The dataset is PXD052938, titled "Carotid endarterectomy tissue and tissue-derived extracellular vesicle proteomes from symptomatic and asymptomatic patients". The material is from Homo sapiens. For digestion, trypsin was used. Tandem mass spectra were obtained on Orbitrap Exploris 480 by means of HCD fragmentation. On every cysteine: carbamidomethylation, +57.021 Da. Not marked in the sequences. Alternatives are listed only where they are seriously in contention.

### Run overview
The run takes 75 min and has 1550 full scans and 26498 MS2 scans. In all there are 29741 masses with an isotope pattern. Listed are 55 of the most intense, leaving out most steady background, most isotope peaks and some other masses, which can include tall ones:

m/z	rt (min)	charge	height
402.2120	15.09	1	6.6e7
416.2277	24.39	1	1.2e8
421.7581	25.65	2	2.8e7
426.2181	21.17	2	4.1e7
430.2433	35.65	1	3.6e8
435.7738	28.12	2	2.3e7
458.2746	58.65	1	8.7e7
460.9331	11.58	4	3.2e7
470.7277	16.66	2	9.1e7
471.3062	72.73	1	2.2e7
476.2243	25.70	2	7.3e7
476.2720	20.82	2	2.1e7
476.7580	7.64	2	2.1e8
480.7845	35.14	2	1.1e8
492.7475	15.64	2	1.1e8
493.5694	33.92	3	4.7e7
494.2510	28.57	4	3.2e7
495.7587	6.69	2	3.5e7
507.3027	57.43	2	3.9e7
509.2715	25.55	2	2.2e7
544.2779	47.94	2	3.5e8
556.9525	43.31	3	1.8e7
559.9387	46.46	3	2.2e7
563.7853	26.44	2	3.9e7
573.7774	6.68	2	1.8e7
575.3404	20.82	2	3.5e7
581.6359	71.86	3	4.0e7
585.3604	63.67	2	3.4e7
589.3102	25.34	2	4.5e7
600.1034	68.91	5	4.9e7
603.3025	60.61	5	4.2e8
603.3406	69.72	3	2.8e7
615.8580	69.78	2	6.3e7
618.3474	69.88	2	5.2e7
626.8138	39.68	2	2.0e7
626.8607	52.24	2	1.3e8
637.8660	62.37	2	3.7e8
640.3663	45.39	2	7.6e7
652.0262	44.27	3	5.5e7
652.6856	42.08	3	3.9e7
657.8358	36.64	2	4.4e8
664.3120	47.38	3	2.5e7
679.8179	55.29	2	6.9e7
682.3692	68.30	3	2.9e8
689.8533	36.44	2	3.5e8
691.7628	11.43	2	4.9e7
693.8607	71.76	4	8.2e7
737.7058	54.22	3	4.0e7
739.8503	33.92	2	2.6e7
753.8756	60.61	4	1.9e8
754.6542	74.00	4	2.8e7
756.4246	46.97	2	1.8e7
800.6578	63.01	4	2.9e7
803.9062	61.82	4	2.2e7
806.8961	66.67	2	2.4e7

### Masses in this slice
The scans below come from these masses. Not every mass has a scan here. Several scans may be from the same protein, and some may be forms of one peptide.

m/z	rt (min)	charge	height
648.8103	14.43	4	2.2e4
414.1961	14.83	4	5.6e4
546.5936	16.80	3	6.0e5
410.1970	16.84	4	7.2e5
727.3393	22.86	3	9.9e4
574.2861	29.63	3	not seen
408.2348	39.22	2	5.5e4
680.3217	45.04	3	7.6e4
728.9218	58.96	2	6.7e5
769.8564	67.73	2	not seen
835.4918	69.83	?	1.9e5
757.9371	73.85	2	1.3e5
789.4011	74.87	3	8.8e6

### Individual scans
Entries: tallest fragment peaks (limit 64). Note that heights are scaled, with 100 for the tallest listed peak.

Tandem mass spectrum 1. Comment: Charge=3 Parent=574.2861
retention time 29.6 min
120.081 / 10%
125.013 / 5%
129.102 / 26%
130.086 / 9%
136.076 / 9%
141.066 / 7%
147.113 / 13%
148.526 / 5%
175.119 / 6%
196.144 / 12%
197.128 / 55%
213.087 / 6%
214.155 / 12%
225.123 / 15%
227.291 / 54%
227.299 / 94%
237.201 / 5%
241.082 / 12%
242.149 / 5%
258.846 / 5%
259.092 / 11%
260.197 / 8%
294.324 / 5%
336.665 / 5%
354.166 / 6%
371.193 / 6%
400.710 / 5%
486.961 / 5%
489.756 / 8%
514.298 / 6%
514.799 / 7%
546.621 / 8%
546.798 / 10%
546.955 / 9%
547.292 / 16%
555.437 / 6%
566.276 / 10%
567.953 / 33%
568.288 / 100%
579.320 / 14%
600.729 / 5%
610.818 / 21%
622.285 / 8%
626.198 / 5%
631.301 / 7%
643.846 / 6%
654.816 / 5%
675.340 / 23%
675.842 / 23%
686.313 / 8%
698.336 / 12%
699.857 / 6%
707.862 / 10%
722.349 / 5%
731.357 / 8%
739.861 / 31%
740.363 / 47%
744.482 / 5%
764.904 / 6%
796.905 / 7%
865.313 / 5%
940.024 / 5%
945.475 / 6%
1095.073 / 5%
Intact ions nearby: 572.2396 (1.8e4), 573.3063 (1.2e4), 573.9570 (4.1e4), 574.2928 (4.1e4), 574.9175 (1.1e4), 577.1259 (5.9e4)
Proposed peptide: QLEEELRTM[Oxidation]DQ[Deamidated]ALK (highly likely, 95%)
Protein: Isoform 2 of Tropomyosin beta chain (TPM2, P07951-2) (or a close relative)
Peak assignments: prec-H2O+++ at 568.288; y12++ at 740.363; y1-H2O at 129.102; y11++ at 675.842; b2-NH3 at 225.123; y1 at 147.113; a2 at 214.155; y9++ at 546.798; y1-NH3 at 130.086; y2 at 260.197; b10-H2O++ at 622.285; y12-H2O++ at 731.357; b10++ at 631.301; y9-CH4SO++ at 514.799; y13++ at 796.905; y13-CH4SO++ at 764.904; b3-NH3 at 354.166; y11-CH4SO++ at 643.846; b3 at 371.193; b2 at 242.149; y6 at 722.349

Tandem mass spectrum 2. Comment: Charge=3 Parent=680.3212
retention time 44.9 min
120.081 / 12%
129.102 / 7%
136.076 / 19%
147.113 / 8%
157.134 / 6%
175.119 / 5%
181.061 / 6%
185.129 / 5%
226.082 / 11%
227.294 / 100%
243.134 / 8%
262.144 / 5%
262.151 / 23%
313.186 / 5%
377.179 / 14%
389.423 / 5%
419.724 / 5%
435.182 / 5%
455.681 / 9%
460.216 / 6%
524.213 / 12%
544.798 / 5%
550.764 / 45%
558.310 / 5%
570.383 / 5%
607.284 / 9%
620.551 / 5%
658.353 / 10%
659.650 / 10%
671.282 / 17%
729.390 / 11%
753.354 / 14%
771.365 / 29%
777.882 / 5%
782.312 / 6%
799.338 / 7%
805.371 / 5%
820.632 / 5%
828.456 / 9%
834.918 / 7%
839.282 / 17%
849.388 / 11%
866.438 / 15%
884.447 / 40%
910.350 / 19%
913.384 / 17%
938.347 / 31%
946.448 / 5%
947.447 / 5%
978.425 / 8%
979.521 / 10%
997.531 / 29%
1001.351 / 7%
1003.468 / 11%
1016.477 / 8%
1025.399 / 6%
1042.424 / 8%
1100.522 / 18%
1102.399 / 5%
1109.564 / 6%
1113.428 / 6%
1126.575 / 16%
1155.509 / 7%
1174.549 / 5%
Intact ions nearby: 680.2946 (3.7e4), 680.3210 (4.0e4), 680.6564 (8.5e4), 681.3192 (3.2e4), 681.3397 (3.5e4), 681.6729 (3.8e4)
Proposed peptide: EQIREDILENQFM[Oxidation]DSR (almost certain, 99%)
Protein: Glutathione S-transferase Mu 2 (GSTM2, P28161)
Peak assignments: b7 at 884.447; b8 at 997.531; b6 at 771.365; y2 at 262.151; y7 at 913.384; y5 at 671.282; b9 at 1126.575; b7-H2O at 866.438; y3 at 377.179; b6-H2O at 753.354; y4 at 524.213; Imm-F at 120.081; y7-CH4SO at 849.388; b8-H2O at 979.521; y5-CH4SO at 607.284; y8-CH4SO at 978.425; y8 at 1042.424; y9 at 1155.509; y6 at 799.338; y4-CH4SO at 460.216; y8-NH3 at 1025.399; y6-NH3 at 782.312; y1 at 175.119; y15-H2O++ at 946.448

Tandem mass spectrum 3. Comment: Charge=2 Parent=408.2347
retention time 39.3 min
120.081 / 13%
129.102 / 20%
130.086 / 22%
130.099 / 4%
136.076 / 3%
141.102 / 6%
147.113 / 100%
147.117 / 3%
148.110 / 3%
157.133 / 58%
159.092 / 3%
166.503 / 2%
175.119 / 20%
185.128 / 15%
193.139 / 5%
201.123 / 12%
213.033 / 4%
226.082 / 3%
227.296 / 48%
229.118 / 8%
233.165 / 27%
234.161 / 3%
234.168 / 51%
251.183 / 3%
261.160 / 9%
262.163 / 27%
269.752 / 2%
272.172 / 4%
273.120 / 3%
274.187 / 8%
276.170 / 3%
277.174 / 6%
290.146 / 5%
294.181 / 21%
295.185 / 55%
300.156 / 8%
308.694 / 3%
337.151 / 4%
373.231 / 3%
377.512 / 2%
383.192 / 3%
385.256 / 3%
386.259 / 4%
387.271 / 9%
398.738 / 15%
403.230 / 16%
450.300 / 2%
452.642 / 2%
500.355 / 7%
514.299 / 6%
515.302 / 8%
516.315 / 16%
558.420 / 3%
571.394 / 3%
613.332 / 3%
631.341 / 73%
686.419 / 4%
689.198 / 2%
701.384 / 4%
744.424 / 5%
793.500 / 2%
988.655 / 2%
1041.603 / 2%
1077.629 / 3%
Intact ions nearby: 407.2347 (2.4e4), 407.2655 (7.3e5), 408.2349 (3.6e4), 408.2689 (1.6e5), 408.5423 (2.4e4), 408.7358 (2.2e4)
Proposed peptide: ALDLLDR (almost certain, 98%)
Protein: Mitogen-activated protein kinase 3 (MAPK3, P27361) (or a close relative)
Peak assignments: y5 at 631.341; a2 at 157.133; y1 at 175.119; y3 at 403.230; y4 at 516.315; b2 at 185.128; b3 at 300.156; y2 at 290.146; y6 at 744.424; y5-H2O at 613.332; y2-NH3 at 273.120

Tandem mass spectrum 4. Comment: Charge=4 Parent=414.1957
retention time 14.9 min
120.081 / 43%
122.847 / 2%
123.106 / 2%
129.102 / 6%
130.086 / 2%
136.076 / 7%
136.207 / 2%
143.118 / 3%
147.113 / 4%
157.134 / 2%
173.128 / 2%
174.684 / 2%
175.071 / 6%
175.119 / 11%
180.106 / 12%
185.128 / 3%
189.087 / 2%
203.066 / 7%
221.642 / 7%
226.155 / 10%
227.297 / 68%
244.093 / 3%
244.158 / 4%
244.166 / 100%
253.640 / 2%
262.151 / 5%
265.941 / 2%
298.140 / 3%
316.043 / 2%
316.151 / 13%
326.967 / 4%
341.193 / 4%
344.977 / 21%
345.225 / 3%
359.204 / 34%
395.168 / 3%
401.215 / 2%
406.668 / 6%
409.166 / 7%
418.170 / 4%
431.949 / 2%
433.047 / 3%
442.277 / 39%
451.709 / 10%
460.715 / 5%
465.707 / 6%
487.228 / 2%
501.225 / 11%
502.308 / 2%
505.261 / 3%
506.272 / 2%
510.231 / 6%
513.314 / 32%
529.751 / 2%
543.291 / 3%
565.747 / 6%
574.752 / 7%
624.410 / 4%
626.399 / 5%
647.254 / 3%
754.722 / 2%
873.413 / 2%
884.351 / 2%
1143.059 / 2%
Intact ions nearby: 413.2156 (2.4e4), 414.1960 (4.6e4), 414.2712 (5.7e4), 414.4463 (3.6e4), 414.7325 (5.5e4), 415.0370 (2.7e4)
Proposed peptide: ESSSHHP[Oxidation]GIAEFPSR (about even, 40%) / something unlisted (about even, 60%)
Protein: Fibrinogen alpha chain (FGA, P02671), if the peptide is right
Peak assignments: Imm-F at 120.081; y3 at 359.204; y3++ at 180.106; b10-H2O++ at 501.225; y1 at 175.119; b8-H2O++ at 409.166; b11++ at 574.752; b10++ at 510.231; b11-H2O++ at 565.747; b9-H2O++ at 465.707; y2 at 262.151; b8++ at 418.170; y3-H2O at 341.193; b6-H2O at 647.254; y4 at 506.272; y7-H2O++ at 401.215; a2 at 189.087; y4++ at 253.640

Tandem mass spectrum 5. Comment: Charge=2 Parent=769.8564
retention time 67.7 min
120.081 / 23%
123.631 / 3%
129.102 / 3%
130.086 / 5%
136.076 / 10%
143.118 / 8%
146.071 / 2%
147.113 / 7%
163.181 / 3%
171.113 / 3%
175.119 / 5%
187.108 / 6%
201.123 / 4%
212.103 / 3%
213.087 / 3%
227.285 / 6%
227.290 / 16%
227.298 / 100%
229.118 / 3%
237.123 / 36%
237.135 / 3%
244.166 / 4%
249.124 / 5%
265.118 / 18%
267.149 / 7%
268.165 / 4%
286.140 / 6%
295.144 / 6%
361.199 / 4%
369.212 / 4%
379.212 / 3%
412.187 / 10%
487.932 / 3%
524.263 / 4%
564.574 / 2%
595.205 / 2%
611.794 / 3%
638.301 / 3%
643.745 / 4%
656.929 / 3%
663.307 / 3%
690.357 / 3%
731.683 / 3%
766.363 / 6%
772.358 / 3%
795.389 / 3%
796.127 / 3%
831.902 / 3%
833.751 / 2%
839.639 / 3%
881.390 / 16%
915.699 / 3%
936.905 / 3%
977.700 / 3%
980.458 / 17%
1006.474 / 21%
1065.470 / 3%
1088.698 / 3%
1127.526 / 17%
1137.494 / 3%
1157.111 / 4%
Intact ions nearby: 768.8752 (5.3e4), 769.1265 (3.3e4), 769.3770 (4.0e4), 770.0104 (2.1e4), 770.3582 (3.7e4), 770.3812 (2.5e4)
Proposed peptide: TYFFVDNQYWR (almost certain, 99%)
Protein: Macrophage metalloelastase (MMP12, P39900)
Peak assignments: a2 at 237.123; Imm-F at 120.081; b2 at 265.118; y8 at 1127.526; y7 at 980.458; y6 at 881.390; b3 at 412.187; Imm-Y at 136.076; y5 at 766.363; y1 at 175.119; y3 at 524.263; y2 at 361.199

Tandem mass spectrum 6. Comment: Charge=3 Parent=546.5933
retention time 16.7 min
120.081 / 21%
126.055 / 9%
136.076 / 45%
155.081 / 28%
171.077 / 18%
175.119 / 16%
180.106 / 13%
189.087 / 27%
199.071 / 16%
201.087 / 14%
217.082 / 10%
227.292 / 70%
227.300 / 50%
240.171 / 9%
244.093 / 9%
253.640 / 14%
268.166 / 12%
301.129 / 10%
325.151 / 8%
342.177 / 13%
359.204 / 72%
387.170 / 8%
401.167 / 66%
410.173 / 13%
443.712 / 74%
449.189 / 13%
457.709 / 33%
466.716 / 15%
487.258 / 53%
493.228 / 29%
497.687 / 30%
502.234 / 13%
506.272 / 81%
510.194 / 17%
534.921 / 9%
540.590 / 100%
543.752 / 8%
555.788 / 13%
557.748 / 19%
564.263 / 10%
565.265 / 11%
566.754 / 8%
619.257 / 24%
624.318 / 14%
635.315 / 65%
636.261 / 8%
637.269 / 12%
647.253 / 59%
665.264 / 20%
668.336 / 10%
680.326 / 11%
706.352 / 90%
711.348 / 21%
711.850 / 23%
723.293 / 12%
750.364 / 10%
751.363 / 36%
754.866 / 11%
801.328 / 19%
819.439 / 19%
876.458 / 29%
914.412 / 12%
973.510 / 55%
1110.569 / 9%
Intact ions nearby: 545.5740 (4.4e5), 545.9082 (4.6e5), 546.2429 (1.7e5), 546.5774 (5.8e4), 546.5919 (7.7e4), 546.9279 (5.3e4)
Proposed peptide: ESSSHHPGIAEFPSR (almost certain, 99%)
Protein: Fibrinogen alpha chain (FGA, P02671)
Peak assignments: prec-H2O+++ at 540.590; y6 at 706.352; y4 at 506.272; y3 at 359.204; b8-H2O++ at 401.167; y5 at 635.315; b6-H2O at 647.253; y9 at 973.510; y9++ at 487.258; b9-H2O++ at 457.709; y8 at 876.458; b10-H2O++ at 493.228; int PG at 155.081; a2 at 189.087; y13++ 13C at 711.850; y13++ at 711.348; Imm-F at 120.081; b6 at 665.264; b11-H2O++ at 557.748; y7 at 819.439; b8-H2O at 801.328; b5-H2O at 510.194; y1 at 175.119; b2-H2O at 199.071; b9++ at 466.716; y4++ at 253.640; y11++ at 624.318; int AE at 201.087; y3-NH3 at 342.177; int SSHH at 449.189; b10++ at 502.234; b8++ at 410.173; y10++ at 555.788; y3++ at 180.106; int PGI at 268.166; a6 at 637.269; b9-H2O at 914.412; y14++ at 754.866; b2 at 217.082; y10 at 1110.569; b11++ at 566.754

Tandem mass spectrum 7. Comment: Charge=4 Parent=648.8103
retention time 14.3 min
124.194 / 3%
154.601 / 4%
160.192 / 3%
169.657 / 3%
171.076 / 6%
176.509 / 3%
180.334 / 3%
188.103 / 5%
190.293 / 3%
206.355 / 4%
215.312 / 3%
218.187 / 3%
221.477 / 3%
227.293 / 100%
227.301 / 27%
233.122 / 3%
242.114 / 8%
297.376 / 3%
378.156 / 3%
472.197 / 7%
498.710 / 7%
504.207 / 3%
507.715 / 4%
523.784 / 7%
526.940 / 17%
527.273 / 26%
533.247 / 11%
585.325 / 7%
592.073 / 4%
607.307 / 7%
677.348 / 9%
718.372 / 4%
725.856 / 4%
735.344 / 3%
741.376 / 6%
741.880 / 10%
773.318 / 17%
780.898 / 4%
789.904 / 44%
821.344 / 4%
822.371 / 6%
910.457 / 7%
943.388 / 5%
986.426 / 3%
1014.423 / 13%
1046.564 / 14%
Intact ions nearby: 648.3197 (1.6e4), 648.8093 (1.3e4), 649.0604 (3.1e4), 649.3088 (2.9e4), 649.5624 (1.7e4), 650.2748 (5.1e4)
Proposed peptide: GDRGENGSP[Oxidation]GAPGAP[Oxidation]GHPGPP[Oxidation]GPVGPAGK (less likely, 20%) / GDRGENGSP[Oxidation]GAPGAP[Oxidation]GHP[Oxidation]GPPGPVGPAGK (less likely, 10%) / something unlisted (more likely than not, 70%)
The fragments leave the site open.
Protein: Collagen alpha-1(III) chain (COL3A1, P02461), if the peptide is right
Peak assignments under the best match: y18++ at 789.904; y18+++ 13C at 527.273; b8 at 773.318; y18+++ at 526.940; y12 at 1046.564; b11 at 1014.423; int PGAP[Oxidation]GH at 533.247; y15++ at 677.348; int P[Oxidation]GA at 242.114; y21+++ at 607.307; b11-H2O++ at 498.710; y12++ at 523.784; b10++ at 472.197; y21++ at 910.457; y17++ at 741.376; b10 at 943.388; b11++ at 507.715; a11 at 986.426; b8-H2O++ at 378.156

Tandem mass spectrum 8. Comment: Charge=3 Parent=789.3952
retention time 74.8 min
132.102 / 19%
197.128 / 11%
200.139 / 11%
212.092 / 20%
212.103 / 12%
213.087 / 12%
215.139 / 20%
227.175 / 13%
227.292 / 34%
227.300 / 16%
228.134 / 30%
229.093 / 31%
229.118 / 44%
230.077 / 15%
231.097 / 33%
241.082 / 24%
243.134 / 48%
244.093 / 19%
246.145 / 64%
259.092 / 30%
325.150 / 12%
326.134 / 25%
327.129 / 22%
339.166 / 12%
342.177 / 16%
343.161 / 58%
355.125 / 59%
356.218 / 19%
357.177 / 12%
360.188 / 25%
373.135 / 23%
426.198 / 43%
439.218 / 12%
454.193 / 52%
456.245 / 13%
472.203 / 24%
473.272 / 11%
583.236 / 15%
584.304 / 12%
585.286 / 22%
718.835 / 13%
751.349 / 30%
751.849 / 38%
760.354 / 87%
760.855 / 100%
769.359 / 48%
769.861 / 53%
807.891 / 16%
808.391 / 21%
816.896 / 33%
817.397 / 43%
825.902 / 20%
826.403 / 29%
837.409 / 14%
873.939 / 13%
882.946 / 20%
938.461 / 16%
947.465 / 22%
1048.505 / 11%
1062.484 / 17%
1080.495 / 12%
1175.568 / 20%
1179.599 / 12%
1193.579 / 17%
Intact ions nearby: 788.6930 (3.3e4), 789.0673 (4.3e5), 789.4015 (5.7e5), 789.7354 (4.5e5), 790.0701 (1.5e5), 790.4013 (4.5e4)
Proposed peptide: EENVEIHQTLDQ[Deamidated]TLLELNNL (less likely, 20%) / EENVEIHQTLDQTLLELNNL picked at isotope +1 (less likely, 10%) / something unlisted (more likely than not, 70%)
Either deamidation, or the instrument picked a heavier isotope.
Protein: Isoform 2 of Tropomyosin beta chain (TPM2, P07951-2) (or a close relative), if the peptide is right
Peak assignments under the best match: y2 at 246.145; b3-H2O at 355.125; y3-NH3 at 343.161; b4-H2O at 454.193; int EI at 243.134; y2-NH3 at 229.118; b7++ at 426.198; a2 at 231.097; int NN at 229.093; b2 at 259.092; y2-H2O at 228.134; y3 at 360.188; b2-H2O at 241.082; b4 at 472.203; b3 at 373.135; b16++ at 947.465; y5-NH3 at 585.286; int TL at 215.139; b10-H2O at 1175.568; int LLE at 356.218; y1 at 132.102; int EN at 244.093; b10 at 1193.579; b9-H2O at 1062.484; b16-H2O++ at 938.461; y3-H2O at 342.177; b5-H2O at 583.236; int LL at 227.175; y4-NH3 at 456.245; int ELN-H2O at 339.166; b9 at 1080.495; y5-H2O at 584.304; int ELN at 357.177; int TL-H2O at 197.128; y4 at 473.272

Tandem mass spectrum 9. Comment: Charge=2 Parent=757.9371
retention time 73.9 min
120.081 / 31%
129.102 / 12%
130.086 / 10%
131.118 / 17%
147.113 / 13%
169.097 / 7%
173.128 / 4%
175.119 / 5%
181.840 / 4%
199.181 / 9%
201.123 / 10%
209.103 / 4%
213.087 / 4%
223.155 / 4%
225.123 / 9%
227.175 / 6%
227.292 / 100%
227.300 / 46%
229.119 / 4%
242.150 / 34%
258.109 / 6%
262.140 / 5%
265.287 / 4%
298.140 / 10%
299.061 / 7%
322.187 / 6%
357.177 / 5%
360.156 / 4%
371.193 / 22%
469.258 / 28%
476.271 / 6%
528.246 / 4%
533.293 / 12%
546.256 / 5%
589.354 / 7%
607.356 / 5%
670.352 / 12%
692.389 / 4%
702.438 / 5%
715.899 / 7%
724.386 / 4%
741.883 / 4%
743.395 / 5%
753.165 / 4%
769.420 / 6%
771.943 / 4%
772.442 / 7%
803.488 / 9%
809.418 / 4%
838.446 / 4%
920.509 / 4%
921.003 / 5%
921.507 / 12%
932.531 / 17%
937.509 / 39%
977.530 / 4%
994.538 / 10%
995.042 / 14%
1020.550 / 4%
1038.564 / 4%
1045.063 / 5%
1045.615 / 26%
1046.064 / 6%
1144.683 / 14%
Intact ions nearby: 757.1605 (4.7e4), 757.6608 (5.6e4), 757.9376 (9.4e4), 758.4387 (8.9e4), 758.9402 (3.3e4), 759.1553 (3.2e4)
Proposed peptide: LQEVIETLLSLEK (almost certain, 99%)
Protein: 26S proteasome non-ATPase regulatory subunit 12 (PSMD12, O00232)
Peak assignments: b2 at 242.150; y9 at 1045.615; b3 at 371.193; y8 at 932.531; y10 at 1144.683; y1 at 147.113; y1-H2O at 129.102; y1-NH3 at 130.086; y7 at 803.488; b2-NH3 at 225.123; y5 at 589.354; y4 at 476.271; int QEV at 357.177; y6 at 702.438; y12-H2O++ at 692.389
Further peaks fit a co-eluting peptide: LLSHCLLVTLAAHLPAEFTPAVHASLDK/4 at m/z 756.91, with b2 at 227.175; y2 at 262.140; y5 at 533.293; y6 at 670.352; b6 at 724.386; y7 at 769.420; y9 at 937.509; y10 at 1038.564

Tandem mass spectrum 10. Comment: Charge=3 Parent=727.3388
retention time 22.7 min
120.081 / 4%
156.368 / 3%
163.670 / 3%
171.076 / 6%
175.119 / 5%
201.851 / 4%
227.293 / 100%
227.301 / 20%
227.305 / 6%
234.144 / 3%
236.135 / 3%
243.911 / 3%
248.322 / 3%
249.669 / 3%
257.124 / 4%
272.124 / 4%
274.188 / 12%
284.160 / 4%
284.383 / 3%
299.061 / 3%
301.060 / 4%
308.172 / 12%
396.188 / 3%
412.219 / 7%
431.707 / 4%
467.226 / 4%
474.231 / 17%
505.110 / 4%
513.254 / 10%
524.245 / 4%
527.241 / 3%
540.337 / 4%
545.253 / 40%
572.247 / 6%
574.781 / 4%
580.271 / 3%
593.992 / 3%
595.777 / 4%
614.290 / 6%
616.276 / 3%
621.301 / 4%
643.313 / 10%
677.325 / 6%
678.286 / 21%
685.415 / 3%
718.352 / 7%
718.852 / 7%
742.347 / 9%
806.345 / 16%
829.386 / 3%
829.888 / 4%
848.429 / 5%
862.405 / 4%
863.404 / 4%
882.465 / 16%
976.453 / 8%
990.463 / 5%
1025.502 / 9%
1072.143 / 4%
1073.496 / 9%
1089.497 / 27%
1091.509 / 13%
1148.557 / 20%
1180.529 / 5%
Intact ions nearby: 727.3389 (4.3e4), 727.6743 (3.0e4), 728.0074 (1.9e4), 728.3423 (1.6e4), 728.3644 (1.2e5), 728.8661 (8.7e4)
Proposed peptide: GAAGPP[Oxidation]GPP[Oxidation]GAAGTP[Oxidation]GLQGM[Oxidation]P[Oxidation]GER (more likely than not, 70%) / something unlisted (less likely, 30%)
Protein: Collagen alpha-1(III) chain (COL3A1, P02461), if the peptide is right
Peak assignments: y10++ at 545.253; y10 at 1089.497; y6 at 678.286; y4 at 474.231; y7 at 806.345; b14 at 1091.509; y10-CH4SO++ at 513.254; y10-CH4SO at 1025.502; y7-CH4SO at 742.347; b14-H2O at 1073.496; y9 at 976.453; int P[Oxidation]GLQ at 412.219; y6-CH4SO at 614.290; b13 at 990.463; y1 at 175.119; b4 at 257.124; y11++ at 595.777; int P[Oxidation]GL at 284.160; b11 13C at 863.404; b7 at 524.245; b11 at 862.405; int GTP[Oxidation] at 272.124; b6 at 467.226; b8 at 621.301; int P[Oxidation]GLQGM[Oxidation] at 616.276

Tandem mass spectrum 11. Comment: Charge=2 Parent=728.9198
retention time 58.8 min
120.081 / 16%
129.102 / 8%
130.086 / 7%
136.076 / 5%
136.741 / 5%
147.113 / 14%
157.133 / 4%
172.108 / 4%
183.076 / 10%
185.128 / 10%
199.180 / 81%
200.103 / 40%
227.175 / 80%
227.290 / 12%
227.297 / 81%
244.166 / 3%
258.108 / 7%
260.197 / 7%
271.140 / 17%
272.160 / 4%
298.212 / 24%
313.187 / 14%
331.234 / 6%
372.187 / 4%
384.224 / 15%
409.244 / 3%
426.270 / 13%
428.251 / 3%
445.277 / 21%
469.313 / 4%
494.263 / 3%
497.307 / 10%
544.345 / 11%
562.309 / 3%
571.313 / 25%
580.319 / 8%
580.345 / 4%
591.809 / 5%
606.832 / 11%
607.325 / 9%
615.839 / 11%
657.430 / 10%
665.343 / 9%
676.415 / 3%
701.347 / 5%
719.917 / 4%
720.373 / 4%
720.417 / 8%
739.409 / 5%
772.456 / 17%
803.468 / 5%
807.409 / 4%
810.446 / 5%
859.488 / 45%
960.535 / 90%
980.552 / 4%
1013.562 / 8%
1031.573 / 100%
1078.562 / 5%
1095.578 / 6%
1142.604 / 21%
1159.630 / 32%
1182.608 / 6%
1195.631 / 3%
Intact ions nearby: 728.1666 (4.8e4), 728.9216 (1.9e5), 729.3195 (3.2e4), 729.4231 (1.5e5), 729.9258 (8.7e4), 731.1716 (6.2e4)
Proposed peptide: ILAQATSDLVNAIK (almost certain, 99%)
Protein: Talin-1 (TLN1, Q9Y490)
Peak assignments: y10 at 1031.573; y9 at 960.535; a2 at 199.180; b2 at 227.175; y8 at 859.488; int AQ at 200.103; y11 at 1159.630; y11-H2O++ at 571.313; b3 at 298.212; y11-NH3 at 1142.604; y4 at 445.277; int AQA at 271.140; y7 at 772.456; int LAQA at 384.224; y1 at 147.113; int LAQ at 313.187; b4 at 426.270; y12-H2O++ at 606.832; y12++ at 615.839; y5 at 544.345; b5 at 497.307; y6 at 657.430; int LA at 185.128; y12-NH3++ at 607.325; y10-H2O at 1013.562; y11++ at 580.319; y1-H2O at 129.102; y2 at 260.197; y1-NH3 at 130.086; y3 at 331.234; a5 at 469.313; b6-H2O at 580.345; int AQ-CO at 172.108; prec-H2O++ at 719.917; int LA-CO at 157.133; int AQAT at 372.187; y4-NH3 at 428.251; b4-NH3 at 409.244

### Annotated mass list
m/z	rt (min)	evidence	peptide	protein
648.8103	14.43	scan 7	GDRGENGSP[Oxidation]GAPGAP[Oxidation]GHPGPP[Oxidation]GPVGPAGK (only a guess)	COL3A1, if the peptide is right
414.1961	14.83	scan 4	ESSSHHP[Oxidation]GIAEFPSR (only a guess)	FGA, if the peptide is right
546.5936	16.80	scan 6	ESSSHHPGIAEFPSR	FGA
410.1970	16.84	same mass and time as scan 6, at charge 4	ESSSHHPGIAEFPSR	FGA
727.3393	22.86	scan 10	GAAGPP[Oxidation]GPP[Oxidation]GAAGTP[Oxidation]GLQGM[Oxidation]P[Oxidation]GER (uncertain)	COL3A1, if the peptide is right
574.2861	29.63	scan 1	QLEEELRTM[Oxidation]DQ[Deamidated]ALK	TPM2 (or a close relative)
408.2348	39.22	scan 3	ALDLLDR	MAPK3 (or a close relative)
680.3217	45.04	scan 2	EQIREDILENQFM[Oxidation]DSR	GSTM2
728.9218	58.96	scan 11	ILAQATSDLVNAIK	TLN1
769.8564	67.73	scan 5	TYFFVDNQYWR	MMP12
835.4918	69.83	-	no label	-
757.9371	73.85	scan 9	LQEVIETLLSLEK	PSMD12
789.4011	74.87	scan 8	EENVEIHQTLDQ[Deamidated]TLLELNNL (only a guess)	TPM2 (or a close relative), if the peptide is right